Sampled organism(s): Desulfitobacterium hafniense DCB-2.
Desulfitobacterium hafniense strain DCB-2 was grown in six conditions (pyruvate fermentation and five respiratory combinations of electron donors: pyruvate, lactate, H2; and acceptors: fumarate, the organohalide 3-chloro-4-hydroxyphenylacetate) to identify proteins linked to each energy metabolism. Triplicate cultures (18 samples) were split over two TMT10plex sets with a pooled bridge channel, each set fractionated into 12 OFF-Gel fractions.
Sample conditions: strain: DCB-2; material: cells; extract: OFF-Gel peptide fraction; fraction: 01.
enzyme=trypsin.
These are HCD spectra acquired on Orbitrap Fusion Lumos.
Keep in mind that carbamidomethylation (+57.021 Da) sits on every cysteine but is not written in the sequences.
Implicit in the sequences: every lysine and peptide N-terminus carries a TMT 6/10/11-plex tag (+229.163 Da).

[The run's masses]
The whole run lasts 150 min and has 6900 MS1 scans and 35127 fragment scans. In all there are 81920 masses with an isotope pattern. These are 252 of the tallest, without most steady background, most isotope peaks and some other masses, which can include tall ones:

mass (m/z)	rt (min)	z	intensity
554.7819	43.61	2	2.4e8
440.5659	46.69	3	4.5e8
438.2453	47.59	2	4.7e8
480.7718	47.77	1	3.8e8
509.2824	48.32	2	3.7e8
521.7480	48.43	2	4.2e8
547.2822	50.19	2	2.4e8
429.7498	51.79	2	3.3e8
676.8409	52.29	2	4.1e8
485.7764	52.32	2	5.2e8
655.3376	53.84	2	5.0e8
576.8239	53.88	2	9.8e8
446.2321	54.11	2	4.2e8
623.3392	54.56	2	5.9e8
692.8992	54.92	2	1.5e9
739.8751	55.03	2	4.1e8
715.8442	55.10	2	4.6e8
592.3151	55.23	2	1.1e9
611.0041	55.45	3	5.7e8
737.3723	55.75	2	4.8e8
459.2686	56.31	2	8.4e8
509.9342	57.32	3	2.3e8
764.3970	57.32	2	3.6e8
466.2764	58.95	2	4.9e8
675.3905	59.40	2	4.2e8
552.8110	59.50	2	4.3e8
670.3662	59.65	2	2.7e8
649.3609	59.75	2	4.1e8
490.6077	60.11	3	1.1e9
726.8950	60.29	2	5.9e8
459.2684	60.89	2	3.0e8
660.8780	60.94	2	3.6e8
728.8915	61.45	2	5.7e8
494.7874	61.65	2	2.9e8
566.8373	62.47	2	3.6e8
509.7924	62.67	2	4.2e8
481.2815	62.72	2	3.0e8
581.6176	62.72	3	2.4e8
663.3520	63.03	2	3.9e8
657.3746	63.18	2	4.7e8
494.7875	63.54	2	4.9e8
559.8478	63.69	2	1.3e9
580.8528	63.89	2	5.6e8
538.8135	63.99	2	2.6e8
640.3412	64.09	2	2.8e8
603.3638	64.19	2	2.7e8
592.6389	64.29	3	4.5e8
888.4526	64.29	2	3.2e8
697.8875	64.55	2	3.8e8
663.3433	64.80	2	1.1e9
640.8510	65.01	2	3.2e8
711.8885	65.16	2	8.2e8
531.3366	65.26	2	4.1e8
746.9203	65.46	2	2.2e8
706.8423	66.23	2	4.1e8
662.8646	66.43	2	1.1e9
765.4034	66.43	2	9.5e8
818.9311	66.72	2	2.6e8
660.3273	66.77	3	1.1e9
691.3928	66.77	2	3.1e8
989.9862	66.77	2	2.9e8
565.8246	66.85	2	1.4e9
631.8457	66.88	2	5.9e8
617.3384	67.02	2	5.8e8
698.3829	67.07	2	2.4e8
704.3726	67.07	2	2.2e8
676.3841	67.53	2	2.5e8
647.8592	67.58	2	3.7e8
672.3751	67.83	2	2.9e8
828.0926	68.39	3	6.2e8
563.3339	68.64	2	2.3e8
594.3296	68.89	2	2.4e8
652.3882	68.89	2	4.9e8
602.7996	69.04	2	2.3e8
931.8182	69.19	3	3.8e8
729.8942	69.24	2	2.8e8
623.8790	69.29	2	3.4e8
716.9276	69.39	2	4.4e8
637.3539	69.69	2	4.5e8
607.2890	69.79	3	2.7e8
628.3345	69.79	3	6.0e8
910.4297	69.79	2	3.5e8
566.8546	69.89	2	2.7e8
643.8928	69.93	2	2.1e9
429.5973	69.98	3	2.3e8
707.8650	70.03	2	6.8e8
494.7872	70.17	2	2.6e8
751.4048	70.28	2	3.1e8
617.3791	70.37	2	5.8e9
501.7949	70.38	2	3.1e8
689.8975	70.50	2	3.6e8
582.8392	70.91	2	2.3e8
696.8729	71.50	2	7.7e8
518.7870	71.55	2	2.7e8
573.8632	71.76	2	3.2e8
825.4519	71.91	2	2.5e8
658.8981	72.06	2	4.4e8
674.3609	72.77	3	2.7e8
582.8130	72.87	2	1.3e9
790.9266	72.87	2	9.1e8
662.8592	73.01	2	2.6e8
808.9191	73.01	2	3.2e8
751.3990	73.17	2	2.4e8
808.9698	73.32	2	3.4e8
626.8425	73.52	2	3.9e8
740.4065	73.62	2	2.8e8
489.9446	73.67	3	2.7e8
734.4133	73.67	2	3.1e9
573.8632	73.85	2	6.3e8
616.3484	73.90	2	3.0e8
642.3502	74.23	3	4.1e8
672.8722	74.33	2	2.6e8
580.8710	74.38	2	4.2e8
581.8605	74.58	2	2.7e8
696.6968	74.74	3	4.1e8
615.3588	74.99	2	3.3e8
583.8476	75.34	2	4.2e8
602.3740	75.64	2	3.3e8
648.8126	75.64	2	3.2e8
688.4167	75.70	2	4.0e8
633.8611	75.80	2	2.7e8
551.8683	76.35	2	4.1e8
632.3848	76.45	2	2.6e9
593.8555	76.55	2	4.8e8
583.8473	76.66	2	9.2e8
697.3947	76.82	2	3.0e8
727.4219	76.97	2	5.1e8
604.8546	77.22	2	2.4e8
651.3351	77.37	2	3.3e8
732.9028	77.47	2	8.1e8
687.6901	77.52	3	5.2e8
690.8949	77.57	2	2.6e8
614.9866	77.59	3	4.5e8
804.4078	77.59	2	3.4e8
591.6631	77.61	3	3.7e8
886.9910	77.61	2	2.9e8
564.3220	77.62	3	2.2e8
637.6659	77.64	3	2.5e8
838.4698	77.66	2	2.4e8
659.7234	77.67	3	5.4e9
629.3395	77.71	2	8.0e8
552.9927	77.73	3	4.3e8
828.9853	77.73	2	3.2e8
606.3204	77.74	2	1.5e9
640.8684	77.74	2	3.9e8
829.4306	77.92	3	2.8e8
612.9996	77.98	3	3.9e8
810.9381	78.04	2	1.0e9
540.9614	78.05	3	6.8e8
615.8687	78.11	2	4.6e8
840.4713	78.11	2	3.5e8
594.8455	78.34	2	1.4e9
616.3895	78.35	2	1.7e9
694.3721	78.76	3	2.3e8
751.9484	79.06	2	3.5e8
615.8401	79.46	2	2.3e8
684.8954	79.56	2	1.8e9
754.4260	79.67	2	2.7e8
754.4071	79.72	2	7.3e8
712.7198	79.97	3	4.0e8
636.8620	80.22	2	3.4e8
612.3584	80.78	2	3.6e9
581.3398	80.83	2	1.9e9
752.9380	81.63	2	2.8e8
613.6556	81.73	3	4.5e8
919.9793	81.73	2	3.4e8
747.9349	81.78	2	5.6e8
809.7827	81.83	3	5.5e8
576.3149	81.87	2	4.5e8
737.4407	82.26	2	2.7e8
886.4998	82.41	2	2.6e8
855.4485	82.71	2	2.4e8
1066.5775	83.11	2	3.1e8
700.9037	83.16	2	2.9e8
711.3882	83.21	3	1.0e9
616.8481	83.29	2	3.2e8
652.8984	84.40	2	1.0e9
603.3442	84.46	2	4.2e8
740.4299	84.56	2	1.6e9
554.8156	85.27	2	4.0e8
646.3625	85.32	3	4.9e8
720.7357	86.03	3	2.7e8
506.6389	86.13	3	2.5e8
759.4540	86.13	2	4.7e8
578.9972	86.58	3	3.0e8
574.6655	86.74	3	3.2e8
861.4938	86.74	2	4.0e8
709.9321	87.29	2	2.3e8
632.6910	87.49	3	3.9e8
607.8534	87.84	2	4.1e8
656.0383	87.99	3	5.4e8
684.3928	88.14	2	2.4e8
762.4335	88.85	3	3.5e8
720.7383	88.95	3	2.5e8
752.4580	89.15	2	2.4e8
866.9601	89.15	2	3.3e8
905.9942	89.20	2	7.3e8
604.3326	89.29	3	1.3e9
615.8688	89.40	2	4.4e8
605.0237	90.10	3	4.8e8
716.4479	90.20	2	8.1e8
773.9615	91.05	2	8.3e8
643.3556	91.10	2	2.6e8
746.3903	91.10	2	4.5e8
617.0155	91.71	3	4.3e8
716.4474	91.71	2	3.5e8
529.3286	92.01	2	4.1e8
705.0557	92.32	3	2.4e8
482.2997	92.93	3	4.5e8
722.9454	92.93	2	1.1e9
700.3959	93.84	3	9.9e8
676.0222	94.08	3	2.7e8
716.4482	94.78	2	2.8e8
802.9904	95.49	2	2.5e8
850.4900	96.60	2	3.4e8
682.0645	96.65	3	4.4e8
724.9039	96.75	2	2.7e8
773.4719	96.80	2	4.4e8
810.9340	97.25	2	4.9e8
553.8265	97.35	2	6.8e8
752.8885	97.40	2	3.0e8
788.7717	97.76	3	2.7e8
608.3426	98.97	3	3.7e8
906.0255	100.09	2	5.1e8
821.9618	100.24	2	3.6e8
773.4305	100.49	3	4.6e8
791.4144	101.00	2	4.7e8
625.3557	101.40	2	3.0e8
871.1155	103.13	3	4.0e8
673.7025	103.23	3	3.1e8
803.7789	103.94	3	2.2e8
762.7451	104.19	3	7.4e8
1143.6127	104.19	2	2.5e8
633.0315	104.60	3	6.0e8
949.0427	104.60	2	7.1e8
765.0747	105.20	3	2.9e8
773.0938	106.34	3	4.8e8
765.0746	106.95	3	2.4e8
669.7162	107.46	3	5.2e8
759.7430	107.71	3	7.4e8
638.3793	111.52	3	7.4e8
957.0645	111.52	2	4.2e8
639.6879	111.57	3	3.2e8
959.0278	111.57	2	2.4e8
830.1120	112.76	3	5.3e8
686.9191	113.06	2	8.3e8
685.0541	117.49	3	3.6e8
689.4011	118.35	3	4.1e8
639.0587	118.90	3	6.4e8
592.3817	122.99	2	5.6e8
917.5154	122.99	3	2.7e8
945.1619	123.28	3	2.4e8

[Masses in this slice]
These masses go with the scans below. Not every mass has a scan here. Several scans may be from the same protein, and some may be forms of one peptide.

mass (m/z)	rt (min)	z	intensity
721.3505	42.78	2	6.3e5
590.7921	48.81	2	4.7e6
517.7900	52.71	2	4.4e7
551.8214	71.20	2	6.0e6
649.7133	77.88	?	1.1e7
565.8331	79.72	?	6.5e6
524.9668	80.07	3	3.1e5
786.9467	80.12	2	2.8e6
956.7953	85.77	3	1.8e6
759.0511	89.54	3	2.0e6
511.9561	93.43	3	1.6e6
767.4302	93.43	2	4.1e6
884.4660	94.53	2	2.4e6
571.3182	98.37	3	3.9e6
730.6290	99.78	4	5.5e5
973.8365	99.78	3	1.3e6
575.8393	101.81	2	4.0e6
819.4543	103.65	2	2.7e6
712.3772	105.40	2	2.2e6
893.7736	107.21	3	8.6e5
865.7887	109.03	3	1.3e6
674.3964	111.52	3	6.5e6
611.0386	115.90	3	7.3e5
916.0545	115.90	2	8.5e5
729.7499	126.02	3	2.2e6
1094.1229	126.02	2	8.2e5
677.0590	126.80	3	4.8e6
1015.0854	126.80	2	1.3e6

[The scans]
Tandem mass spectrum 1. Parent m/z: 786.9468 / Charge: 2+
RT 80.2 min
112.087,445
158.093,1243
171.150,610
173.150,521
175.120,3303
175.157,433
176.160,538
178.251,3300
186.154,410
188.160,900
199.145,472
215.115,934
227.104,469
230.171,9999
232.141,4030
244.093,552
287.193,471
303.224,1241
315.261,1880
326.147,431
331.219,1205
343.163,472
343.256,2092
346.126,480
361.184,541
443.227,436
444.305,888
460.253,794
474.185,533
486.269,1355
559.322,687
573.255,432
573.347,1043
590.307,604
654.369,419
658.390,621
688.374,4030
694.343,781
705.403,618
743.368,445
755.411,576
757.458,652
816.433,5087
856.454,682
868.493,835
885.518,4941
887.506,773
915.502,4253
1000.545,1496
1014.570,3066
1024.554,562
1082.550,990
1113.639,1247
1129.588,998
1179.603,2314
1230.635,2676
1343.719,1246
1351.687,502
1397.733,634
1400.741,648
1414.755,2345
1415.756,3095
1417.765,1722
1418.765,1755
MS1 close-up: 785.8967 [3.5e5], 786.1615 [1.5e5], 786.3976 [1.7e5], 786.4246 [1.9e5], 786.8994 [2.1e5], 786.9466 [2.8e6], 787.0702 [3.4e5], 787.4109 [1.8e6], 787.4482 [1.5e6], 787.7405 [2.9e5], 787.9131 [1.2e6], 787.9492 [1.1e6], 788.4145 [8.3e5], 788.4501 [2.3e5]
Proposed peptide: LTEDQVVVVEGR (confidence 0.99)
Source protein: DNA polymerase III subunit alpha (Dhaf_2410, B8FTK4)
Annotated peaks:
m/z 112.087: R-NH3 immonium
m/z 158.093: y1-NH3
m/z 171.150: internal VV-CO
m/z 175.120: y1
m/z 199.145: internal VV
m/z 215.115: y2-NH3
m/z 230.171: tag ion
m/z 232.141: y2
m/z 244.093: internal DQ
m/z 315.261: a1
m/z 343.163: internal DQV
m/z 343.256: b1
m/z 346.126: internal TED
m/z 361.184: y3
m/z 443.227: y4-NH3
m/z 444.305: b2
m/z 460.253: y4
m/z 474.185: internal TEDQ
m/z 559.322: y5
m/z 573.347: b3
m/z 658.390: y6
m/z 688.374: b4
m/z 757.458: y7
m/z 816.433: b5
m/z 868.493: y8-NH3
m/z 885.518: y8
m/z 887.506: a6
m/z 915.502: b6
m/z 1000.545: y9
m/z 1014.570: b7
m/z 1113.639: b8
m/z 1129.588: y10
m/z 1230.635: y11

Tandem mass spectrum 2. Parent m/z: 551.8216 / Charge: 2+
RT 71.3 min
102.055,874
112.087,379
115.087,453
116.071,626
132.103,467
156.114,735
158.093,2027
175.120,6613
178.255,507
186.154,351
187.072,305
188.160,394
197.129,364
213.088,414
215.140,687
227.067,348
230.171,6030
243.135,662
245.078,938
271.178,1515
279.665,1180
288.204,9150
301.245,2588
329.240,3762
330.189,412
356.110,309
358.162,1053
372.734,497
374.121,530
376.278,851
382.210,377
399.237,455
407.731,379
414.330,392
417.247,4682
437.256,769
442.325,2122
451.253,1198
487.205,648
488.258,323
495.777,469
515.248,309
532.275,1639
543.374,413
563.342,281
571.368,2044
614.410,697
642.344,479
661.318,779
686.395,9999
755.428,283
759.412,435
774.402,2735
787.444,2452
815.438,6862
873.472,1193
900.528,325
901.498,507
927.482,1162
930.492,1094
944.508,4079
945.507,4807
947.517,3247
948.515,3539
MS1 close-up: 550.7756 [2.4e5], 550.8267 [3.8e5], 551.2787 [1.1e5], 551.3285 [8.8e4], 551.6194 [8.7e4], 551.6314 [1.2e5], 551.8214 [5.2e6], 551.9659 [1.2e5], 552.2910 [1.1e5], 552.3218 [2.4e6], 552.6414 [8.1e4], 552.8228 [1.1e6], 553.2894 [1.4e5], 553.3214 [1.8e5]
Proposed peptide: VIEDEIR (confidence 0.99)
Source protein: Acriflavin resistance protein (Dhaf_3232, B8G1J8)
Annotated peaks:
m/z 102.055: E immonium
m/z 112.087: R-NH3 immonium
m/z 158.093: y1-NH3
m/z 175.120: y1
m/z 215.140: internal IE-CO
m/z 227.067: internal ED-H2O
m/z 230.171: tag ion
m/z 243.135: internal IE
m/z 245.078: internal ED
m/z 271.178: y2-NH3
m/z 288.204: y2
m/z 301.245: a1
m/z 329.240: b1
m/z 356.110: internal EDE-H2O
m/z 358.162: internal IED
m/z 374.121: internal EDE
m/z 399.237: y3-H2O
m/z 414.330: a2
m/z 417.247: y3
m/z 442.325: b2
m/z 487.205: internal IEDE
m/z 515.248: y4-NH3
m/z 532.275: y4
m/z 543.374: a3
m/z 571.368: b3
m/z 661.318: y5
m/z 686.395: b4
m/z 774.402: y6
m/z 787.444: a5
m/z 815.438: b5

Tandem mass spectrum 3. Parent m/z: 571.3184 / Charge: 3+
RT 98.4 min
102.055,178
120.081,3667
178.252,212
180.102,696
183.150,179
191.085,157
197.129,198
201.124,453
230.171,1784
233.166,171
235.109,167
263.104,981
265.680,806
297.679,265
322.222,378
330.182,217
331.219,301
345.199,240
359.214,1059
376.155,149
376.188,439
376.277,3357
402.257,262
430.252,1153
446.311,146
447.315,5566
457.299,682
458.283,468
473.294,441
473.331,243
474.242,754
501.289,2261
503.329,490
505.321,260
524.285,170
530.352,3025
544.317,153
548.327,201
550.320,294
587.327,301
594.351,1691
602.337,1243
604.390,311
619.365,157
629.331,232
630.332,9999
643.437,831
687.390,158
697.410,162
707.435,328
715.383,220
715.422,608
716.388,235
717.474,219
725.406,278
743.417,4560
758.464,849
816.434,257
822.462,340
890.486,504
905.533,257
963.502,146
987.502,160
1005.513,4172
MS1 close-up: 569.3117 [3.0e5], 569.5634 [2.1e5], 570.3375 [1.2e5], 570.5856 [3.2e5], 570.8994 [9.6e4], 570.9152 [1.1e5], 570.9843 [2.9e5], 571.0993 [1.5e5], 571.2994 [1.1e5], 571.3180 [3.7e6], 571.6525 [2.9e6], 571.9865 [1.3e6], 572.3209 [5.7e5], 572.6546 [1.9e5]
Proposed peptide: EAAEIFDLM[+15.9949]AK (confidence 0.99)
Source protein: DNA polymerase III subunit alpha (Dhaf_2410, B8FTK4)
Annotated peaks:
m/z 102.055: E immonium
m/z 120.081: F immonium
m/z 230.171: tag ion
m/z 235.109: internal FD-CO
m/z 263.104: internal FD
m/z 265.680: y3-CH4SO 2+
m/z 297.679: y3 2+
m/z 331.219: a1
m/z 359.214: b1
m/z 376.155: internal DLM[+15.9949]
m/z 376.188: internal IFD
m/z 376.277: y1
m/z 402.257: a2
m/z 430.252: b2
m/z 447.315: y2
m/z 473.294: a3
m/z 501.289: b3
m/z 530.352: y3-CH4SO
m/z 594.351: y3
m/z 602.337: a4
m/z 630.332: b4
m/z 643.437: y4-CH4SO
m/z 707.435: y4
m/z 715.422: a5
m/z 725.406: b5-H2O
m/z 743.417: b5
m/z 758.464: y5-CH4SO
m/z 822.462: y5
m/z 890.486: b6
m/z 905.533: y6-CH4SO
m/z 987.502: b7-H2O
m/z 1005.513: b7

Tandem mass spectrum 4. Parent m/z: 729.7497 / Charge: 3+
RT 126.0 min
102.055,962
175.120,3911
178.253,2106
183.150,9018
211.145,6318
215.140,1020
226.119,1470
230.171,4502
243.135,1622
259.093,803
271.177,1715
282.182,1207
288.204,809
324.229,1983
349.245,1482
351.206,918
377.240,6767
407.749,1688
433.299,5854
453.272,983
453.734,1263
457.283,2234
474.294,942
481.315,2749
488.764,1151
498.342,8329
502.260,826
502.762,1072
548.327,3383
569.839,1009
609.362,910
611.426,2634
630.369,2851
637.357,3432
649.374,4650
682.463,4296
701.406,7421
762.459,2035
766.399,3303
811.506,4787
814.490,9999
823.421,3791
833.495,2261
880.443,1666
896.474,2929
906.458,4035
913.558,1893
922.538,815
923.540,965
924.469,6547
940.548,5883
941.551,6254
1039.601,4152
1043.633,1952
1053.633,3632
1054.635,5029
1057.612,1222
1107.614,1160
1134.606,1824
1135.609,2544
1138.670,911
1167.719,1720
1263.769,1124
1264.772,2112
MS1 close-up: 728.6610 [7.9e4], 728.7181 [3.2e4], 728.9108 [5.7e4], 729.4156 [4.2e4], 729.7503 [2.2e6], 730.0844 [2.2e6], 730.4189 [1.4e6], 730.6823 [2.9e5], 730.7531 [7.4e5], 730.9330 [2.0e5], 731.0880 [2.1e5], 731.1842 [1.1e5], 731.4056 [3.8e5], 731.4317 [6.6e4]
Proposed peptide: FPYEGTPLLEEALPILR (confidence 0.99)
Source protein: DNA polymerase III subunit alpha (Dhaf_2410, B8FTK4)
Annotated peaks:
m/z 102.055: E immonium
m/z 175.120: y1
m/z 230.171: tag ion
m/z 271.177: y2-NH3
m/z 282.182: internal ALP
m/z 288.204: y2
m/z 324.229: internal PLL
m/z 349.245: a1
m/z 377.240: b1
m/z 453.272: internal PLLE
m/z 474.294: b2
m/z 481.315: y4-NH3
m/z 498.342: y4
m/z 609.362: a3
m/z 611.426: y5
m/z 637.357: b3
m/z 682.463: y6
m/z 766.399: b4
m/z 811.506: y7
m/z 823.421: b5
m/z 896.474: a6
m/z 906.458: b6-H2O
m/z 922.538: y8-H2O
m/z 924.469: b6
m/z 940.548: y8
m/z 941.551: y8 isotope
m/z 1053.633: y9
m/z 1134.606: b8
m/z 1135.609: b8 isotope
m/z 1263.769: y11

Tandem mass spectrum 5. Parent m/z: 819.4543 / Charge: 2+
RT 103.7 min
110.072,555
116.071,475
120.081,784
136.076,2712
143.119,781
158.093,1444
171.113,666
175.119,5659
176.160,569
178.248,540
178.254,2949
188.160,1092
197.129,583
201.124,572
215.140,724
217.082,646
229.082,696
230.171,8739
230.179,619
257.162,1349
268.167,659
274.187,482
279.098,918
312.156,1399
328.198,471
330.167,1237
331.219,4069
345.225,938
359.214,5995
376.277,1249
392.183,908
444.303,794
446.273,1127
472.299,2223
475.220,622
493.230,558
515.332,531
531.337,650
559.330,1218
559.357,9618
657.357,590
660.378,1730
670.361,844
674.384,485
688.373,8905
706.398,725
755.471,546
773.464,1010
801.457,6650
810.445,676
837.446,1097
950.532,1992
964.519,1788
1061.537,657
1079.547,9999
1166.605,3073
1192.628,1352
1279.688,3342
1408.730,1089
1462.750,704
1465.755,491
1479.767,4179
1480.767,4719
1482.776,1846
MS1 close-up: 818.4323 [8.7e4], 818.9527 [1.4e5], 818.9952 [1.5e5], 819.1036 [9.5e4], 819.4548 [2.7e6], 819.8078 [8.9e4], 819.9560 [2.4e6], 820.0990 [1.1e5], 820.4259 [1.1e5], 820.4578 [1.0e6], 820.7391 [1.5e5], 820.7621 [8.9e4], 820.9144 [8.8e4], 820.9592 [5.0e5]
Proposed peptide: ELSEIYDLTAVR (confidence 0.99)
Source protein: GTP diphosphokinase (Dhaf_3609, B8FQT9)
Annotated peaks:
m/z 136.076: Y immonium
m/z 143.119: internal AV-CO
m/z 158.093: y1-NH3
m/z 171.113: internal AV
m/z 175.119: y1
m/z 197.129: internal LT-H2O
m/z 201.124: internal LS
m/z 215.140: internal LT
m/z 217.082: internal SE
m/z 230.171: tag ion
m/z 257.162: y2-NH3
m/z 274.187: y2
m/z 279.098: internal YD
m/z 312.156: internal LSE-H2O
m/z 328.198: y3-NH3
m/z 330.167: internal LSE
m/z 331.219: a1
m/z 345.225: y3
m/z 359.214: b1
m/z 392.183: internal IYD
m/z 444.303: a2
m/z 446.273: y4
m/z 472.299: b2
m/z 493.230: internal SEIY
m/z 531.337: a3
m/z 559.330: b3
m/z 559.357: y5
m/z 657.357: y6-NH3
m/z 660.378: a4
m/z 670.361: b4-H2O
m/z 674.384: y6
m/z 688.373: b4
m/z 773.464: a5
m/z 801.457: b5
m/z 810.445: parent-H2O 2+
m/z 837.446: y7
m/z 950.532: y8
m/z 964.519: b6
m/z 1061.537: b7-H2O
m/z 1079.547: b7
m/z 1166.605: y10
m/z 1192.628: b8
m/z 1279.688: y11

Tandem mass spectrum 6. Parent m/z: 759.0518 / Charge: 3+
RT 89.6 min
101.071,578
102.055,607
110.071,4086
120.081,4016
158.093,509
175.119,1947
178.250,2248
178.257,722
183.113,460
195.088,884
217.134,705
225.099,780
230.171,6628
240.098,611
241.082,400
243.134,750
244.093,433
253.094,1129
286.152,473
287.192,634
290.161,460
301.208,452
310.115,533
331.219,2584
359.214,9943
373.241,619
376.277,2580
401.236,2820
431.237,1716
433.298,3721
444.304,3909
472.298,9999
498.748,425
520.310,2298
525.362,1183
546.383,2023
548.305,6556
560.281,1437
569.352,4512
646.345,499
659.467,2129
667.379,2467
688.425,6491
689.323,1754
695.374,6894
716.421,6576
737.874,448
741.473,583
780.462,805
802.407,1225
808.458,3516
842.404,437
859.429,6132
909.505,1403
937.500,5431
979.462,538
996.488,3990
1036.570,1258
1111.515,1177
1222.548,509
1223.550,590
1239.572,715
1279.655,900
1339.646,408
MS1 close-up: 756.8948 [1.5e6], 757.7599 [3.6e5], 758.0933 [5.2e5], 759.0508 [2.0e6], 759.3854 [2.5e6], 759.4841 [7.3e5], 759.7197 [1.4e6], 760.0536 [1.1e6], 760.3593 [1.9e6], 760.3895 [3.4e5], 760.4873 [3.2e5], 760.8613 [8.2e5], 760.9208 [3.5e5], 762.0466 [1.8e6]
Proposed peptide: GNFFLEVQDHGLEEQQR (confidence 0.99)
Source protein: DNA polymerase III subunit alpha (Dhaf_2410, B8FTK4)
Annotated peaks:
m/z 101.071: Q immonium
m/z 102.055: E immonium
m/z 110.071: H immonium
m/z 120.081: F immonium
m/z 158.093: y1-NH3
m/z 175.119: y1
m/z 195.088: internal HG
m/z 225.099: internal DH-CO
m/z 230.171: tag ion
m/z 243.134: internal LE
m/z 244.093: internal QD
m/z 253.094: internal DH
m/z 286.152: y2-NH3
m/z 287.192: b1
m/z 310.115: internal DHG
m/z 373.241: a2
m/z 401.236: b2
m/z 431.237: y3
m/z 498.748: y8 2+
m/z 520.310: a3
m/z 548.305: b3
m/z 560.281: y4
m/z 667.379: a4
m/z 689.323: y5
m/z 695.374: b4
m/z 780.462: a5
m/z 802.407: y6
m/z 808.458: b5
m/z 842.404: y7-NH3
m/z 859.429: y7
m/z 909.505: a6
m/z 937.500: b6
m/z 979.462: y8-NH3
m/z 996.488: y8
m/z 1036.570: b7
m/z 1111.515: y9
m/z 1222.548: y10-NH3
m/z 1223.550: y10-NH3 isotope
m/z 1239.572: y10
m/z 1279.655: b9

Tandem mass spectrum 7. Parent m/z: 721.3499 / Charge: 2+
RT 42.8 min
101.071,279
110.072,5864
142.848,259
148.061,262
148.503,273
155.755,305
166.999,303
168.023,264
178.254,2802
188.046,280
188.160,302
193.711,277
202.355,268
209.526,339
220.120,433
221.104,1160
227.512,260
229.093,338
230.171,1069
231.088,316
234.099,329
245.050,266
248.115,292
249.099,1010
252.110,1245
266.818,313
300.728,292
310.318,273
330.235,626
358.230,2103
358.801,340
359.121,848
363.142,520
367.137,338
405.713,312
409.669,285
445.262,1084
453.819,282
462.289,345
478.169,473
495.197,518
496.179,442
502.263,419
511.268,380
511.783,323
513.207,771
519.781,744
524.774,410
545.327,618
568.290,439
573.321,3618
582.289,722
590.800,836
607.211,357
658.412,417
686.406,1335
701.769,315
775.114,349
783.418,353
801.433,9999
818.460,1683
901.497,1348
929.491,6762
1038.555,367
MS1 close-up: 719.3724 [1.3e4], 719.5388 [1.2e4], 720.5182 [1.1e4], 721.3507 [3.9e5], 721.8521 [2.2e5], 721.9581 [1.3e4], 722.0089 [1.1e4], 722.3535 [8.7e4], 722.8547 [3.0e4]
Proposed peptide: QSQLDQHNNE (confidence 0.99)
Source protein: Transcriptional regulator, HxlR family (Dhaf_1607, B8FPD1)
Annotated peaks:
m/z 101.071: Q immonium
m/z 110.072: H immonium
m/z 148.061: y1
m/z 229.093: internal NN
m/z 230.171: tag ion
m/z 252.110: internal HN
m/z 330.235: a1
m/z 358.230: b1
m/z 359.121: y3-NH3
m/z 445.262: b2
m/z 495.197: y4-H2O
m/z 496.179: y4-NH3
m/z 513.207: y4
m/z 524.774: b7-H2O 2+
m/z 545.327: a3
m/z 573.321: b3
m/z 582.289: b8-NH3 2+
m/z 590.800: b8 2+
m/z 658.412: a4
m/z 686.406: b4
m/z 783.418: b5-H2O
m/z 801.433: b5
m/z 901.497: a6
m/z 929.491: b6

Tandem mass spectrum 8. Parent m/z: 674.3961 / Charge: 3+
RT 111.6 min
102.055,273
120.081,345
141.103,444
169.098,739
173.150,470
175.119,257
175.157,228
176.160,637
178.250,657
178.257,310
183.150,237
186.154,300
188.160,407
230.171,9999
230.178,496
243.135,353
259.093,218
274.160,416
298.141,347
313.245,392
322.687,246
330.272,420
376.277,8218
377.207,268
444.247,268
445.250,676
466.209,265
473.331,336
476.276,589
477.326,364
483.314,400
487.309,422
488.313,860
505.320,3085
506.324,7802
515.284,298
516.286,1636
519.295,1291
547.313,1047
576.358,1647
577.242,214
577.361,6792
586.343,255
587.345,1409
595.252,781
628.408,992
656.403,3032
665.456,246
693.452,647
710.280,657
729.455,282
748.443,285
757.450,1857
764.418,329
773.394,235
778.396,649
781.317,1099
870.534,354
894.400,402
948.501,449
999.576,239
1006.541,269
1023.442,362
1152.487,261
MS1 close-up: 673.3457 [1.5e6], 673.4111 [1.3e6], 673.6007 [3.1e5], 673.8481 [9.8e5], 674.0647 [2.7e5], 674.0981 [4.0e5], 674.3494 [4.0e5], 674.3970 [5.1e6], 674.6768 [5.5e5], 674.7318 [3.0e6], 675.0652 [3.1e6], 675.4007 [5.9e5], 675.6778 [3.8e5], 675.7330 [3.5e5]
Proposed peptide: EFGSQVAILVDGVTK (confidence 0.90)
Source protein: GTP diphosphokinase (Dhaf_3609, B8FQT9)
Annotated peaks:
m/z 102.055: E immonium
m/z 120.081: F immonium
m/z 230.171: tag ion
m/z 376.277: y1
m/z 477.326: y2
m/z 748.443: y5
m/z 778.396: b5
m/z 948.501: b7

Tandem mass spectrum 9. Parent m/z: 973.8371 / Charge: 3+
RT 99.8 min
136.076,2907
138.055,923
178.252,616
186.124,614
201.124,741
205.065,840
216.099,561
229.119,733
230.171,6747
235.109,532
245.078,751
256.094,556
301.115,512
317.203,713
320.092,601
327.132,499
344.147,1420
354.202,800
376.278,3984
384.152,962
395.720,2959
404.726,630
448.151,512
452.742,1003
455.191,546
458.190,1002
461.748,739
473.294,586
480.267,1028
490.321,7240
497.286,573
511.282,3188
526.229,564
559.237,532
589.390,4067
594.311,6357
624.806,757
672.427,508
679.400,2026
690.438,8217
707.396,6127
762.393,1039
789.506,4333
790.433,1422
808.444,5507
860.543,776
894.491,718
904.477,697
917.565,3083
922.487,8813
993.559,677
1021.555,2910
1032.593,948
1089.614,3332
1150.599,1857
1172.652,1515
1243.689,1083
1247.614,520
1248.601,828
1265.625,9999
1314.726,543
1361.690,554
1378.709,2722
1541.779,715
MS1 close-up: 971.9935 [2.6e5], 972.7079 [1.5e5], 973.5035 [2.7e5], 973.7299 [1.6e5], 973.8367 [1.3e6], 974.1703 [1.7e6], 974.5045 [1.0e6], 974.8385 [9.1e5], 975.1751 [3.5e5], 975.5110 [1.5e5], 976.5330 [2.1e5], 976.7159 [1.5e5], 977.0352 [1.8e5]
Proposed peptide: SYNITNVEDLYAAM[+15.9949]GDGAVTVNK (confidence 0.99)
Source protein: GTP diphosphokinase (Dhaf_3609, B8FQT9)
Annotated peaks:
m/z 136.076: Y immonium
m/z 201.124: internal VT
m/z 205.065: internal M[+15.9949]G
m/z 216.099: internal TN
m/z 229.119: internal VE
m/z 230.171: tag ion
m/z 235.109: internal YA
m/z 245.078: internal ED
m/z 301.115: internal GDGA
m/z 317.203: b1
m/z 320.092: internal M[+15.9949]GD
m/z 344.147: internal VED
m/z 376.278: y1
m/z 458.190: internal NVED
m/z 473.294: y2-NH3
m/z 480.267: b2
m/z 490.321: y2
m/z 589.390: y3
m/z 594.311: b3
m/z 672.427: y4-H2O
m/z 679.400: a4
m/z 690.438: y4
m/z 707.396: b4
m/z 762.393: y13-H2O 2+
m/z 789.506: y5
m/z 790.433: b5-H2O
m/z 808.444: b5
m/z 860.543: y6
m/z 894.491: a6
m/z 904.477: b6-H2O
m/z 917.565: y7
m/z 922.487: b6
m/z 993.559: a7
m/z 1021.555: b7
m/z 1032.593: y8
m/z 1089.614: y9
m/z 1150.599: b8
m/z 1172.652: y10-CH4SO
m/z 1243.689: y11-CH4SO
m/z 1247.614: b9-H2O
m/z 1248.601: b9-NH3
m/z 1265.625: b9
m/z 1314.726: y12-CH4SO
m/z 1361.690: b10-NH3
m/z 1378.709: b10
m/z 1541.779: b11

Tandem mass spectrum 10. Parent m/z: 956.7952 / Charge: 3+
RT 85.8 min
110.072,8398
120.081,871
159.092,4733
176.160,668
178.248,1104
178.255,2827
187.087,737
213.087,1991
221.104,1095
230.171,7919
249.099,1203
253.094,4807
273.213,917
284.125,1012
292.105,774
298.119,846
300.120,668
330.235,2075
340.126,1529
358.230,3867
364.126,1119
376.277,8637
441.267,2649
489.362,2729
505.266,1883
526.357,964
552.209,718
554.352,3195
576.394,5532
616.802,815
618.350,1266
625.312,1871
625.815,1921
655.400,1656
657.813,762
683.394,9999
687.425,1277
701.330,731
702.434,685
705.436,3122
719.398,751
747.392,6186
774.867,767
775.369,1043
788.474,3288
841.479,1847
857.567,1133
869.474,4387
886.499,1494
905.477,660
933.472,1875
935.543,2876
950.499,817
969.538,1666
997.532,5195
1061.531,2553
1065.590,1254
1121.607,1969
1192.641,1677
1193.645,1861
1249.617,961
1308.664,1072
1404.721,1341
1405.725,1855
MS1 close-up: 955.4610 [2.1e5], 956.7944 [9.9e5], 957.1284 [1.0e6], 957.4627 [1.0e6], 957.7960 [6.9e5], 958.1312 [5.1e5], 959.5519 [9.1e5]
Proposed peptide: QM[+15.9949]LEWQHDSPDAGEFM[+15.9949]ESLK (confidence 0.99)
Source protein: GTP diphosphokinase (Dhaf_3609, B8FQT9)
Annotated peaks:
m/z 110.072: H immonium
m/z 120.081: F immonium
m/z 159.092: W immonium
m/z 230.171: tag ion
m/z 284.125: internal PDA
m/z 300.120: internal DSP
m/z 330.235: a1
m/z 340.126: internal HDS
m/z 358.230: b1
m/z 376.277: y1
m/z 441.267: b2-CH4SO
m/z 489.362: y2
m/z 505.266: b2
m/z 554.352: b3-CH4SO
m/z 576.394: y3
m/z 618.350: b3
m/z 683.394: b4-CH4SO
m/z 687.425: y4-H2O
m/z 705.436: y4
m/z 719.398: a4
m/z 747.392: b4
m/z 788.474: y5-CH4SO
m/z 869.474: b5-CH4SO
m/z 905.477: a5
m/z 933.472: b5
m/z 935.543: y6-CH4SO
m/z 997.532: b6-CH4SO
m/z 1061.531: b6
m/z 1121.607: y8-CH4SO
m/z 1192.641: y9-CH4SO
m/z 1193.645: y9-CH4SO isotope
m/z 1249.617: b8-CH4SO
m/z 1404.721: y11-CH4SO
m/z 1405.725: y11-CH4SO isotope

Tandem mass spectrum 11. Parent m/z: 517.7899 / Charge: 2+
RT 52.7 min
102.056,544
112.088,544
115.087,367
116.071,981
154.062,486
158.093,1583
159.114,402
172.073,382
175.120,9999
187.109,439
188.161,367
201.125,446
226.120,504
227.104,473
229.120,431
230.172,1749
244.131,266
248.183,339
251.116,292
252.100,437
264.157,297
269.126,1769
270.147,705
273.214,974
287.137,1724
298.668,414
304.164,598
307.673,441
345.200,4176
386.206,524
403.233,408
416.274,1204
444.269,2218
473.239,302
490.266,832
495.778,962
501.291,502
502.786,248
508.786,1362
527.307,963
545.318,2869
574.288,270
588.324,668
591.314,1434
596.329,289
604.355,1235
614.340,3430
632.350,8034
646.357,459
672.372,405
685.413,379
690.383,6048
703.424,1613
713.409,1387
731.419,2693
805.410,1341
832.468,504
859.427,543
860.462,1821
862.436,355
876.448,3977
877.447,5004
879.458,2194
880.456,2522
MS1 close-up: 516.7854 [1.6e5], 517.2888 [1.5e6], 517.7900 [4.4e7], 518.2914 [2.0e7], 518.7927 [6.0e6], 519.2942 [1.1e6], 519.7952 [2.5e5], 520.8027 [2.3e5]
Proposed peptide: DVTSVER (confidence 0.99)
Source protein: GTP diphosphokinase (Dhaf_3609, B8FQT9)
Annotated peaks:
m/z 102.056: E immonium
m/z 112.088: R-NH3 immonium
m/z 158.093: y1-NH3
m/z 159.114: internal SV-CO
m/z 175.120: y1
m/z 187.109: internal SV
m/z 201.125: internal VT
m/z 229.120: internal VE
m/z 230.172: tag ion
m/z 287.137: y2-NH3
m/z 304.164: y2
m/z 345.200: b1
m/z 386.206: y3-NH3
m/z 403.233: y3
m/z 416.274: a2
m/z 444.269: b2
m/z 473.239: y4-NH3
m/z 490.266: y4
m/z 508.786: parent-H2O 2+
m/z 527.307: b3-H2O
m/z 545.318: b3
m/z 574.288: y5-NH3
m/z 591.314: y5
m/z 604.355: a4
m/z 614.340: b4-H2O
m/z 632.350: b4
m/z 672.372: y6-H2O
m/z 690.383: y6
m/z 703.424: a5
m/z 713.409: b5-H2O
m/z 731.419: b5
m/z 832.468: a6
m/z 860.462: b6

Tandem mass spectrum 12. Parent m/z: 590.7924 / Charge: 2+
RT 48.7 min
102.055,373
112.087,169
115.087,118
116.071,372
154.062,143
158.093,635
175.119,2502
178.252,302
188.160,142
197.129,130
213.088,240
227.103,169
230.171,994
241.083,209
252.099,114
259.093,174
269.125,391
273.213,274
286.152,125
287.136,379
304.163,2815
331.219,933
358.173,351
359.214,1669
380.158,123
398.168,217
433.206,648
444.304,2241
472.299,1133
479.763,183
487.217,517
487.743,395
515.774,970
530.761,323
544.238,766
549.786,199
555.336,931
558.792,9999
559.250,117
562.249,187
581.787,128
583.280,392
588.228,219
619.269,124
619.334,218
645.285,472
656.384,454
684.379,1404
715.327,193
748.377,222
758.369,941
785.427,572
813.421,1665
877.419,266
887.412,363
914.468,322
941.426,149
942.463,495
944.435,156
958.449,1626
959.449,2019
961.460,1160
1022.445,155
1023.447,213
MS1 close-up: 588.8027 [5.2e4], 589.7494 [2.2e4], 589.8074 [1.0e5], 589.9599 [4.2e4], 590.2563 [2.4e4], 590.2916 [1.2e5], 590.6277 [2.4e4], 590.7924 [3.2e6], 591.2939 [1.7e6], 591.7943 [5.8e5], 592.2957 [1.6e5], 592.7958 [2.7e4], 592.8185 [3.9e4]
Proposed peptide: EIM[+15.9949]EEER (confidence 0.99)
Source protein: DNA polymerase III subunit alpha (Dhaf_2410, B8FTK4)
Annotated peaks:
m/z 102.055: E immonium
m/z 112.087: R-NH3 immonium
m/z 158.093: y1-NH3
m/z 175.119: y1
m/z 230.171: tag ion
m/z 286.152: y2-H2O
m/z 287.136: y2-NH3
m/z 304.163: y2
m/z 331.219: a1
m/z 359.214: b1
m/z 433.206: y3
m/z 444.304: a2
m/z 472.299: b2
m/z 544.238: y4-H2O
m/z 555.336: b3-CH4SO
m/z 558.792: parent-CH4SO 2+
m/z 562.249: y4
m/z 581.787: parent-H2O 2+
m/z 619.334: b3
m/z 645.285: y5-CH4SO
m/z 684.379: b4-CH4SO
m/z 748.377: b4
m/z 758.369: y6-CH4SO
m/z 813.421: b5-CH4SO
m/z 877.419: b5
m/z 942.463: b6-CH4SO

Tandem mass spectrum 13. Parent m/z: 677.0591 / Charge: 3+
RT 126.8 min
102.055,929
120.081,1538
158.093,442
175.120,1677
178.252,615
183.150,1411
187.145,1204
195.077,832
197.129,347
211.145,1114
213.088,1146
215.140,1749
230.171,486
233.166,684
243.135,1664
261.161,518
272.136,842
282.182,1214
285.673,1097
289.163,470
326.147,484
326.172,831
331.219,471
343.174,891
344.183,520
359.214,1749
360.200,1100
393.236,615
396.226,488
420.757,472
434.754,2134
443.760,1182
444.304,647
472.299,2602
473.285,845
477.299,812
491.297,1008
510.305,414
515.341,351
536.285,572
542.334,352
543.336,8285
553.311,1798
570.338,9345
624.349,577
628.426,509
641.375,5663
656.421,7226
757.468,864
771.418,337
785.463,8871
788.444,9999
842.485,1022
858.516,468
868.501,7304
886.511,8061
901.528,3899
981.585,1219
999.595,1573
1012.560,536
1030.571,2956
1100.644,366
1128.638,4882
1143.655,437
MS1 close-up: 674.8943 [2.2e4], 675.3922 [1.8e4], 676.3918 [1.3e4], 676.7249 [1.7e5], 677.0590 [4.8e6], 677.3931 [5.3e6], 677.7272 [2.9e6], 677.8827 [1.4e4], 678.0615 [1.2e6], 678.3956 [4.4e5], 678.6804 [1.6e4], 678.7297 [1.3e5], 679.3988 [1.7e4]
Proposed peptide: EIALETLEIFAPLANR (confidence 0.99)
Source protein: GTP diphosphokinase (Dhaf_3609, B8FQT9)
Annotated peaks:
m/z 102.055: E immonium
m/z 120.081: F immonium
m/z 158.093: y1-NH3
m/z 175.120: y1
m/z 183.150: internal PL-CO
m/z 187.145: internal TL-CO
m/z 197.129: internal TL-H2O
m/z 211.145: internal PL
m/z 215.140: internal TL
m/z 230.171: tag ion
m/z 233.166: internal IF-CO
m/z 243.135: internal LE
m/z 261.161: internal IF
m/z 272.136: y2-NH3
m/z 282.182: internal APL
m/z 285.673: y5 2+
m/z 289.163: y2
m/z 326.172: internal LET-H2O
m/z 331.219: a1
m/z 343.174: y3-NH3
m/z 344.183: internal LET
m/z 359.214: b1
m/z 360.200: y3
m/z 396.226: internal PLAN
m/z 444.304: a2
m/z 472.299: b2
m/z 473.285: y4
m/z 515.341: a3
m/z 543.336: b3
m/z 553.311: y5-NH3
m/z 570.338: y5
m/z 624.349: y6-NH3
m/z 628.426: a4
m/z 641.375: y6
m/z 656.421: b4
m/z 757.468: a5
m/z 771.418: y7-NH3
m/z 785.463: b5
m/z 788.444: y7
m/z 858.516: a6
m/z 868.501: b6-H2O
m/z 886.511: b6
m/z 901.528: y8
m/z 981.585: b7-H2O
m/z 999.595: b7
m/z 1012.560: y9-H2O
m/z 1030.571: y9
m/z 1100.644: a8
m/z 1128.638: b8
m/z 1143.655: y10

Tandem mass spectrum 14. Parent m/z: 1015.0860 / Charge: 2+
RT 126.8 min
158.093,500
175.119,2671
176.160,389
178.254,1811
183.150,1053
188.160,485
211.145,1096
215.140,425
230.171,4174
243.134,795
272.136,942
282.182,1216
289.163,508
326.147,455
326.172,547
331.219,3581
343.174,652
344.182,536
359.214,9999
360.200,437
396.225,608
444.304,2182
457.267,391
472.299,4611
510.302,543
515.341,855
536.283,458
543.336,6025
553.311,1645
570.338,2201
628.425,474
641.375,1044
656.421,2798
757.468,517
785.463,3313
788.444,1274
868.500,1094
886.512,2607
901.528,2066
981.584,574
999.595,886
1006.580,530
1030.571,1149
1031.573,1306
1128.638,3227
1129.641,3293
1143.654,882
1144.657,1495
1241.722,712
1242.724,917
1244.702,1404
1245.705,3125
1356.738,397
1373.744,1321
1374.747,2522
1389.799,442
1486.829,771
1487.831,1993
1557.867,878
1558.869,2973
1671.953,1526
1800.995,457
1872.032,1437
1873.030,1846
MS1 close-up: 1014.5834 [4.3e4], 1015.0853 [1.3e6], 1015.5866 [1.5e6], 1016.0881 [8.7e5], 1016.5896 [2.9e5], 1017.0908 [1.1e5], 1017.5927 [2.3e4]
Same neutral mass as scan 13, at another charge and at about the same time. Shared peaks include that scan's y2, y3, y5, y6, y7, y8, y9 and y10.
Proposed peptide: EIALETLEIFAPLANR (confidence 0.99)
Source protein: GTP diphosphokinase (Dhaf_3609, B8FQT9)
Annotated peaks:
m/z 158.093: y1-NH3
m/z 175.119: y1
m/z 183.150: internal PL-CO
m/z 211.145: internal PL
m/z 215.140: internal TL
m/z 230.171: tag ion
m/z 243.134: internal LE
m/z 272.136: y2-NH3
m/z 282.182: internal APL
m/z 289.163: y2
m/z 326.172: internal LET-H2O
m/z 331.219: a1
m/z 343.174: y3-NH3
m/z 344.182: internal LET
m/z 359.214: b1
m/z 360.200: y3
m/z 396.225: internal PLAN
m/z 444.304: a2
m/z 457.267: internal LETL
m/z 472.299: b2
m/z 515.341: a3
m/z 543.336: b3
m/z 553.311: y5-NH3
m/z 570.338: y5
m/z 628.425: a4
m/z 641.375: y6
m/z 656.421: b4
m/z 757.468: a5
m/z 785.463: b5
m/z 788.444: y7
m/z 868.500: b6-H2O
m/z 886.512: b6
m/z 901.528: y8
m/z 981.584: b7-H2O
m/z 999.595: b7
m/z 1030.571: y9
m/z 1031.573: y9 isotope
m/z 1128.638: b8
m/z 1129.641: b8 isotope
m/z 1143.654: y10
m/z 1241.722: b9
m/z 1242.724: b9 isotope
m/z 1244.702: y11
m/z 1373.744: y12
m/z 1486.829: y13
m/z 1557.867: y14

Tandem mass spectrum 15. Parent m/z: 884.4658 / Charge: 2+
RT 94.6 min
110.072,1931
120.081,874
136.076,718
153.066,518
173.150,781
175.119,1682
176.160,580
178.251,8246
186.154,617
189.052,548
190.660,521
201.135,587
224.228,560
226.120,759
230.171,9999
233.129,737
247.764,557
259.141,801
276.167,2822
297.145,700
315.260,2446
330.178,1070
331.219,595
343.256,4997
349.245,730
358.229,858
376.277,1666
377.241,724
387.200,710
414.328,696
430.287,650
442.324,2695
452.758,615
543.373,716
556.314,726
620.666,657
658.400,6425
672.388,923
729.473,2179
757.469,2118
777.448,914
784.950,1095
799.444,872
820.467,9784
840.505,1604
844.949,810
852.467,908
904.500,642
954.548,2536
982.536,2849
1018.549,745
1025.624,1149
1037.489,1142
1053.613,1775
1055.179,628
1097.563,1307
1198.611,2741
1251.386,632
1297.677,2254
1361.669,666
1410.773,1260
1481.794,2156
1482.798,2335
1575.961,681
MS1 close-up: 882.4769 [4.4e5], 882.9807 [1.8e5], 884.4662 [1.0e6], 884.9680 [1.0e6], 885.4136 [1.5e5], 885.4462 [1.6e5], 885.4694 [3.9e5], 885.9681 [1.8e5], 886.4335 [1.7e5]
Proposed peptide: LVTDVM[+15.9949]NVVM[+15.9949]ETR (confidence 0.99)
Source protein: GTP diphosphokinase (Dhaf_3609, B8FQT9)
Annotated peaks:
m/z 175.119: y1
m/z 230.171: tag ion
m/z 259.141: y2-NH3
m/z 276.167: y2
m/z 315.260: a1
m/z 343.256: b1
m/z 387.200: y3-H2O
m/z 414.328: a2
m/z 442.324: b2
m/z 543.373: b3
m/z 658.400: b4
m/z 729.473: a5
m/z 757.469: b5
m/z 840.505: b6-CH4SO
m/z 852.467: parent-CH4SO 2+
m/z 904.500: b6
m/z 954.548: b7-CH4SO
m/z 1018.549: b7
m/z 1053.613: b8-CH4SO
m/z 1361.669: y12-CH4SO

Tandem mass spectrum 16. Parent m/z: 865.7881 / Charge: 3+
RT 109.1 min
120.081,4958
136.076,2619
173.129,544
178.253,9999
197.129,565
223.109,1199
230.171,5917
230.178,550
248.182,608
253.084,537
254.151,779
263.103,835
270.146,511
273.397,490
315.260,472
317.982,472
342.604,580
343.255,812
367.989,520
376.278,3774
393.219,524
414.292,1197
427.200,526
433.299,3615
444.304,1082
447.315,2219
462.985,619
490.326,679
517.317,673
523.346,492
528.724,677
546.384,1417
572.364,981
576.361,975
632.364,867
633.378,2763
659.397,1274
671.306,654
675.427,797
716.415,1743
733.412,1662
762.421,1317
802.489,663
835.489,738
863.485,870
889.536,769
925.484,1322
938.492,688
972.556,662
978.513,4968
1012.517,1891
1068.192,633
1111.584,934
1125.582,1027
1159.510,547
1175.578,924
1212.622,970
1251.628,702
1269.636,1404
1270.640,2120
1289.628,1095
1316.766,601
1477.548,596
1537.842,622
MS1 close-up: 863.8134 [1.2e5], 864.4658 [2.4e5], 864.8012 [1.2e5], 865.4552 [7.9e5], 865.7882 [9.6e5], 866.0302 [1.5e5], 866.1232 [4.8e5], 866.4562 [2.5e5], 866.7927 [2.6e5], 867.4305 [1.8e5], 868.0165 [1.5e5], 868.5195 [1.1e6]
Proposed peptide: LTQSGFDFSGLTVSYEGEAK at M+1 (confidence 0.99)
Source protein: Acriflavin resistance protein (Dhaf_3232, B8G1J8)
Annotated peaks:
m/z 120.081: F immonium
m/z 136.076: Y immonium
m/z 230.171: tag ion
m/z 263.103: internal FD
m/z 315.260: a1
m/z 343.255: b1
m/z 376.278: y1
m/z 444.304: b2
m/z 447.315: y2
m/z 572.364: b3
m/z 576.361: y3
m/z 633.378: y4
m/z 659.397: b4
m/z 716.415: b5
m/z 762.421: y5
m/z 835.489: a6
m/z 863.485: b6
m/z 925.484: y6
m/z 978.513: b7
m/z 1012.517: y7
m/z 1111.584: y8
m/z 1125.582: b8
m/z 1212.622: b9
m/z 1251.628: b10-H2O
m/z 1269.636: b10
m/z 1270.640: b10 isotope

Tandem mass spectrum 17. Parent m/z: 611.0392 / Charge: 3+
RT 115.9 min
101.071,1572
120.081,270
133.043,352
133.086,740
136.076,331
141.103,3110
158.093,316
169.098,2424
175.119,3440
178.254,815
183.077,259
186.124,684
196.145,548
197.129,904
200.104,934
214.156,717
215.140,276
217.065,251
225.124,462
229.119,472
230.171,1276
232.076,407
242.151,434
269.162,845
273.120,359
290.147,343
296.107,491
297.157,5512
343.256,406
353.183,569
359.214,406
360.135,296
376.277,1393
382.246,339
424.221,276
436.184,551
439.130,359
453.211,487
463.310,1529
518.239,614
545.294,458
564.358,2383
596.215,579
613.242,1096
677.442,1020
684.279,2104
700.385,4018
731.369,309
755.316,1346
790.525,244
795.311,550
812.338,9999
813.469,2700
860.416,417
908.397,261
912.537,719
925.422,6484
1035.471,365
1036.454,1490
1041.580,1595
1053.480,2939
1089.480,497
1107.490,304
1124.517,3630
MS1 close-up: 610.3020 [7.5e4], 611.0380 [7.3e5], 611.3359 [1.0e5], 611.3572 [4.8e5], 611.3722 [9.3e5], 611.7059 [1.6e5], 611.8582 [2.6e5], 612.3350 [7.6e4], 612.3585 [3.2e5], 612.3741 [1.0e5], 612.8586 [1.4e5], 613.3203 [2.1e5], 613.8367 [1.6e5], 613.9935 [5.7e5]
Proposed peptide: LANGDIVEILTSK (confidence 0.99)
Source protein: GTP diphosphokinase (Dhaf_3609, B8FQT9)
Annotated peaks:
m/z 230.171: tag ion
m/z 343.256: b1
m/z 376.277: y1
m/z 463.310: y2
m/z 564.358: y3
m/z 677.442: y4
m/z 700.385: b5
m/z 790.525: y5
m/z 813.469: b6
m/z 912.537: b7
m/z 1041.580: b8

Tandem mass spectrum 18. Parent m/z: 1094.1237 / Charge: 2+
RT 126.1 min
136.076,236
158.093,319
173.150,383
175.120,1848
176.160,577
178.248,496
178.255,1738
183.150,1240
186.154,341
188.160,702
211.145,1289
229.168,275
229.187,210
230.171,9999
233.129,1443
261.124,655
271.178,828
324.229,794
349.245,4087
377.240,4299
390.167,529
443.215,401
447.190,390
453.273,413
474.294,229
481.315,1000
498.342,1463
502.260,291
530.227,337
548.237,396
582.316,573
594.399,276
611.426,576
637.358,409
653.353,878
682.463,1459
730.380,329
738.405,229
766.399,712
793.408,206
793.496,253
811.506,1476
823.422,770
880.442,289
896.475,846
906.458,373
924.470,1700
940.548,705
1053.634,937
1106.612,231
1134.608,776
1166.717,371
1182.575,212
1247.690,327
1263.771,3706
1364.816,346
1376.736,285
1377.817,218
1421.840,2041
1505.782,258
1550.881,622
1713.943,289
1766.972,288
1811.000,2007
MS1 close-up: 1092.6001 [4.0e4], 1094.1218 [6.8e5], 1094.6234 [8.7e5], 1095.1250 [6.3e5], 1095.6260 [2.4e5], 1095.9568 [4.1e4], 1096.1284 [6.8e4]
The same neutral mass as scan 4, in a different charge state and at about the same time. Recurring here: that scan's y1, y4, y5, y6, y7, y8, y9 and y11.
Proposed peptide: FPYEGTPLLEEALPILR (confidence 0.99)
Source protein: DNA polymerase III subunit alpha (Dhaf_2410, B8FTK4)
Annotated peaks:
m/z 136.076: Y immonium
m/z 158.093: y1-NH3
m/z 175.120: y1
m/z 183.150: internal PL-CO
m/z 211.145: internal PL
m/z 230.171: tag ion
m/z 233.129: internal PY-CO
m/z 261.124: internal PY
m/z 271.178: y2-NH3
m/z 324.229: internal PLL
m/z 349.245: a1
m/z 377.240: b1
m/z 390.167: internal PYE
m/z 443.215: internal LEEA
m/z 447.190: internal PYEG
m/z 453.273: internal PLLE
m/z 474.294: b2
m/z 481.315: y4-NH3
m/z 498.342: y4
m/z 548.237: internal PYEGT
m/z 582.316: internal PLLEE
m/z 594.399: y5-NH3
m/z 611.426: y5
m/z 637.358: b3
m/z 653.353: internal PLLEEA
m/z 682.463: y6
m/z 738.405: a4
m/z 766.399: b4
m/z 793.496: y7-H2O
m/z 811.506: y7
m/z 823.422: b5
m/z 896.475: a6
m/z 906.458: b6-H2O
m/z 924.470: b6
m/z 940.548: y8
m/z 1053.634: y9
m/z 1106.612: a8
m/z 1134.608: b8
m/z 1166.717: y10
m/z 1247.690: b9
m/z 1263.771: y11
m/z 1364.816: y12
m/z 1376.736: b10
m/z 1421.840: y13
m/z 1505.782: b11
m/z 1550.881: y14
m/z 1713.943: y15
m/z 1811.000: y16

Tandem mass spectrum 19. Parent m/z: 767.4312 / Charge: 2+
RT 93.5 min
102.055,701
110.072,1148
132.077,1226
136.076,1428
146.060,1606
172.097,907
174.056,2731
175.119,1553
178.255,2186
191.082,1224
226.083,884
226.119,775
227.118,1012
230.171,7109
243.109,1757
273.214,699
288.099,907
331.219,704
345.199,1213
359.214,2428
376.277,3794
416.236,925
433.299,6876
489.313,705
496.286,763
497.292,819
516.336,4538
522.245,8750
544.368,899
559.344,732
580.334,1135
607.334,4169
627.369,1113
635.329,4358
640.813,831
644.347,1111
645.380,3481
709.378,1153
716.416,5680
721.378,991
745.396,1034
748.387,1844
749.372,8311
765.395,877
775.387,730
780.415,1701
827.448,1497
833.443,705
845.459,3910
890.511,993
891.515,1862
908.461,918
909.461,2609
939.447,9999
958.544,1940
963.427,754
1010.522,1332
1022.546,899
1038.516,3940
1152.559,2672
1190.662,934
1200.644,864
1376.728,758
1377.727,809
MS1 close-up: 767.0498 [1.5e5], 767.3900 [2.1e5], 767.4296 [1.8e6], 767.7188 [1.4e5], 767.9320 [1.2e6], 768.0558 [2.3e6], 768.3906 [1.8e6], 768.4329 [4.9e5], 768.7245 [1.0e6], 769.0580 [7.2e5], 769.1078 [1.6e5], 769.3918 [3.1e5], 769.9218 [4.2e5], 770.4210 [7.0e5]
Proposed peptide: DALDTYIPLQR (confidence 0.90)
Source protein: DNA polymerase III subunit alpha (Dhaf_2410, B8FTK4)
Annotated peaks:
m/z 136.076: Y immonium
m/z 175.119: y1
m/z 230.171: tag ion
m/z 345.199: b1
m/z 416.236: b2
m/z 496.286: y4-NH3
m/z 644.347: b4
m/z 745.396: b5
m/z 890.511: y7
m/z 908.461: b6

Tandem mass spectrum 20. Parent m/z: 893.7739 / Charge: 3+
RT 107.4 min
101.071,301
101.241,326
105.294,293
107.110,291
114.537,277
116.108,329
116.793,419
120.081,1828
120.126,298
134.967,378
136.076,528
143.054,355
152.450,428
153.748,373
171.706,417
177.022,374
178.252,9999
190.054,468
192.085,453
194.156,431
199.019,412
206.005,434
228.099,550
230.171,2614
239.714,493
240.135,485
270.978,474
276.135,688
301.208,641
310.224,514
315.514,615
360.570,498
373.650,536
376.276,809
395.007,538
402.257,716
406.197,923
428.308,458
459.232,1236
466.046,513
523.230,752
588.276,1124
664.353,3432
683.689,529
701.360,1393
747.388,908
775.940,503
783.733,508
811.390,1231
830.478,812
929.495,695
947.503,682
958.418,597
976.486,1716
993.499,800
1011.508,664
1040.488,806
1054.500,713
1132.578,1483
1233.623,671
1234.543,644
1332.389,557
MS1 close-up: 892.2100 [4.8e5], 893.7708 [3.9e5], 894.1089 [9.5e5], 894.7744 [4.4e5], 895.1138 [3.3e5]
Proposed peptide: ATFDM[+15.9949]LSLGNSTGVFQLESGGM[+15.9949]R (confidence 0.90)
Source protein: DNA polymerase III subunit alpha (Dhaf_2410, B8FTK4)
Annotated peaks:
m/z 101.071: Q immonium
m/z 120.081: F immonium
m/z 230.171: tag ion
m/z 301.208: b1
m/z 402.257: b2
m/z 459.232: y5-CH4SO
m/z 523.230: y5
m/z 588.276: y6-CH4SO
m/z 664.353: b4
m/z 701.360: y7-CH4SO
m/z 747.388: b5-CH4SO
m/z 811.390: b5
m/z 947.503: b7-CH4SO
m/z 976.486: y9-CH4SO
m/z 993.499: b7-H2O
m/z 1011.508: b7
m/z 1040.488: y9
m/z 1132.578: y11-CH4SO
m/z 1233.623: y12-CH4SO

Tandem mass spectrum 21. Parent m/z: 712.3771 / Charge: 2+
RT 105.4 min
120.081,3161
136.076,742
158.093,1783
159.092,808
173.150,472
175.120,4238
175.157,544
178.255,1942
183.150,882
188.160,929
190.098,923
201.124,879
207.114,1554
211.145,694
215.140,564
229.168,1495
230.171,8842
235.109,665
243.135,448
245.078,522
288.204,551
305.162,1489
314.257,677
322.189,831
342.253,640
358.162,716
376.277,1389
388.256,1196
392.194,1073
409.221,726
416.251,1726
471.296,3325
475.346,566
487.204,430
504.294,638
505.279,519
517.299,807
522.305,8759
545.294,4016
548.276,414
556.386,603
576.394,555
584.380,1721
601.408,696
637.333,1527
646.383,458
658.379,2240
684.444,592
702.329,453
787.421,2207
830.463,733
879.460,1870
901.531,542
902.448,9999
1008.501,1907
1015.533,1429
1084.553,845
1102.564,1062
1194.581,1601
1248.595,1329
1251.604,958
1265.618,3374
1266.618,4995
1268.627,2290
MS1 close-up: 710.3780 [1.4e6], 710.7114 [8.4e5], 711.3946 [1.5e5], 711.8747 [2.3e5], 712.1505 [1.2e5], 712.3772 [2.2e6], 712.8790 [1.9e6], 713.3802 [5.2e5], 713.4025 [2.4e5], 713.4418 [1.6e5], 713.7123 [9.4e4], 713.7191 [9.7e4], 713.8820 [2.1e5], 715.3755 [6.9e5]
Proposed peptide: WELEDLSFR (confidence 0.99)
Source protein: GTP diphosphokinase (Dhaf_3609, B8FQT9)
Annotated peaks:
m/z 120.081: F immonium
m/z 158.093: y1-NH3
m/z 159.092: W immonium
m/z 175.120: y1
m/z 201.124: internal LS
m/z 207.114: internal SF-CO
m/z 215.140: internal EL-CO
m/z 230.171: tag ion
m/z 235.109: internal SF
m/z 243.135: internal EL
m/z 245.078: internal ED
m/z 305.162: y2-NH3
m/z 322.189: y2
m/z 358.162: internal LED
m/z 388.256: a1
m/z 392.194: y3-NH3
m/z 409.221: y3
m/z 416.251: b1
m/z 487.204: internal ELED
m/z 504.294: y4-H2O
m/z 505.279: y4-NH3
m/z 517.299: a2
m/z 522.305: y4
m/z 545.294: b2
m/z 637.333: y5
m/z 658.379: b3
m/z 787.421: b4
m/z 879.460: y7
m/z 902.448: b5
m/z 1008.501: y8
m/z 1015.533: b6
m/z 1084.553: b7-H2O
m/z 1102.564: b7

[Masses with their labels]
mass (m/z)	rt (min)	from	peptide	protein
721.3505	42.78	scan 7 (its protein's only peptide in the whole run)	QSQLDQHNNE	Transcriptional regulator, HxlR family (B8FPD1) (rests on one peptide)
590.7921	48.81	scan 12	EIM[+15.9949]EEER	DNA polymerase III subunit alpha (B8FTK4)
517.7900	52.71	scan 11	DVTSVER	GTP diphosphokinase (B8FQT9)
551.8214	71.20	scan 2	VIEDEIR	Acriflavin resistance protein (B8G1J8)
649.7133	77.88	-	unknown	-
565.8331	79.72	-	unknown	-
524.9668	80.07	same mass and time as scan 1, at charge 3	LTEDQVVVVEGR	DNA polymerase III subunit alpha (B8FTK4)
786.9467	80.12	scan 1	LTEDQVVVVEGR	DNA polymerase III subunit alpha (B8FTK4)
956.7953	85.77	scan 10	QM[+15.9949]LEWQHDSPDAGEFM[+15.9949]ESLK	GTP diphosphokinase (B8FQT9)
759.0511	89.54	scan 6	GNFFLEVQDHGLEEQQR	DNA polymerase III subunit alpha (B8FTK4)
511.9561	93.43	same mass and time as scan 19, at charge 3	DALDTYIPLQR	DNA polymerase III subunit alpha (B8FTK4)
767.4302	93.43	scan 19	DALDTYIPLQR	DNA polymerase III subunit alpha (B8FTK4)
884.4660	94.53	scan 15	LVTDVM[+15.9949]NVVM[+15.9949]ETR	GTP diphosphokinase (B8FQT9)
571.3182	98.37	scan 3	EAAEIFDLM[+15.9949]AK	DNA polymerase III subunit alpha (B8FTK4)
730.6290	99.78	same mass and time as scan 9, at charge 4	SYNITNVEDLYAAM[+15.9949]GDGAVTVNK	GTP diphosphokinase (B8FQT9)
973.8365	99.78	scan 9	SYNITNVEDLYAAM[+15.9949]GDGAVTVNK	GTP diphosphokinase (B8FQT9)
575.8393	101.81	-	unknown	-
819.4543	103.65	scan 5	ELSEIYDLTAVR	GTP diphosphokinase (B8FQT9)
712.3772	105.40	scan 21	WELEDLSFR	GTP diphosphokinase (B8FQT9)
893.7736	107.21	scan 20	ATFDM[+15.9949]LSLGNSTGVFQLESGGM[+15.9949]R	DNA polymerase III subunit alpha (B8FTK4)
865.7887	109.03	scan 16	LTQSGFDFSGLTVSYEGEAK at M+1	Acriflavin resistance protein (B8G1J8)
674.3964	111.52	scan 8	EFGSQVAILVDGVTK	GTP diphosphokinase (B8FQT9)
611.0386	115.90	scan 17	LANGDIVEILTSK	GTP diphosphokinase (B8FQT9)
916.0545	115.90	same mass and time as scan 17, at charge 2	LANGDIVEILTSK	GTP diphosphokinase (B8FQT9)
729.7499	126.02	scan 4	FPYEGTPLLEEALPILR	DNA polymerase III subunit alpha (B8FTK4)
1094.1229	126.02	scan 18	FPYEGTPLLEEALPILR	DNA polymerase III subunit alpha (B8FTK4)
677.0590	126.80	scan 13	EIALETLEIFAPLANR	GTP diphosphokinase (B8FQT9)
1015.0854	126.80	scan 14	EIALETLEIFAPLANR	GTP diphosphokinase (B8FQT9)

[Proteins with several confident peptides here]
- Scans 1, 3, 4, 6, 12, 18, 19 and 20: 7 peptides of DNA polymerase III subunit alpha (Dhaf_2410, B8FTK4). These scans cover residues 168-184, 515-525, 586-608, 701-707, 735-745, 1030-1041 and 1121-1137 of its 1190 residues.
- Scans 2 and 16: 2 peptides of Acriflavin resistance protein (Dhaf_3232, B8G1J8). These scans cover residues 70-76 and 826-845 of its 1029 residues.
- Scans 5, 8, 9, 10, 11, 13, 14, 15, 17 and 21: 9 peptides of GTP diphosphokinase (Dhaf_3609, B8FQT9). These scans cover residues 86-100, 155-170, 178-186, 251-262, 360-379, 436-448, 516-538, 660-672 and 714-720 of its 726 residues.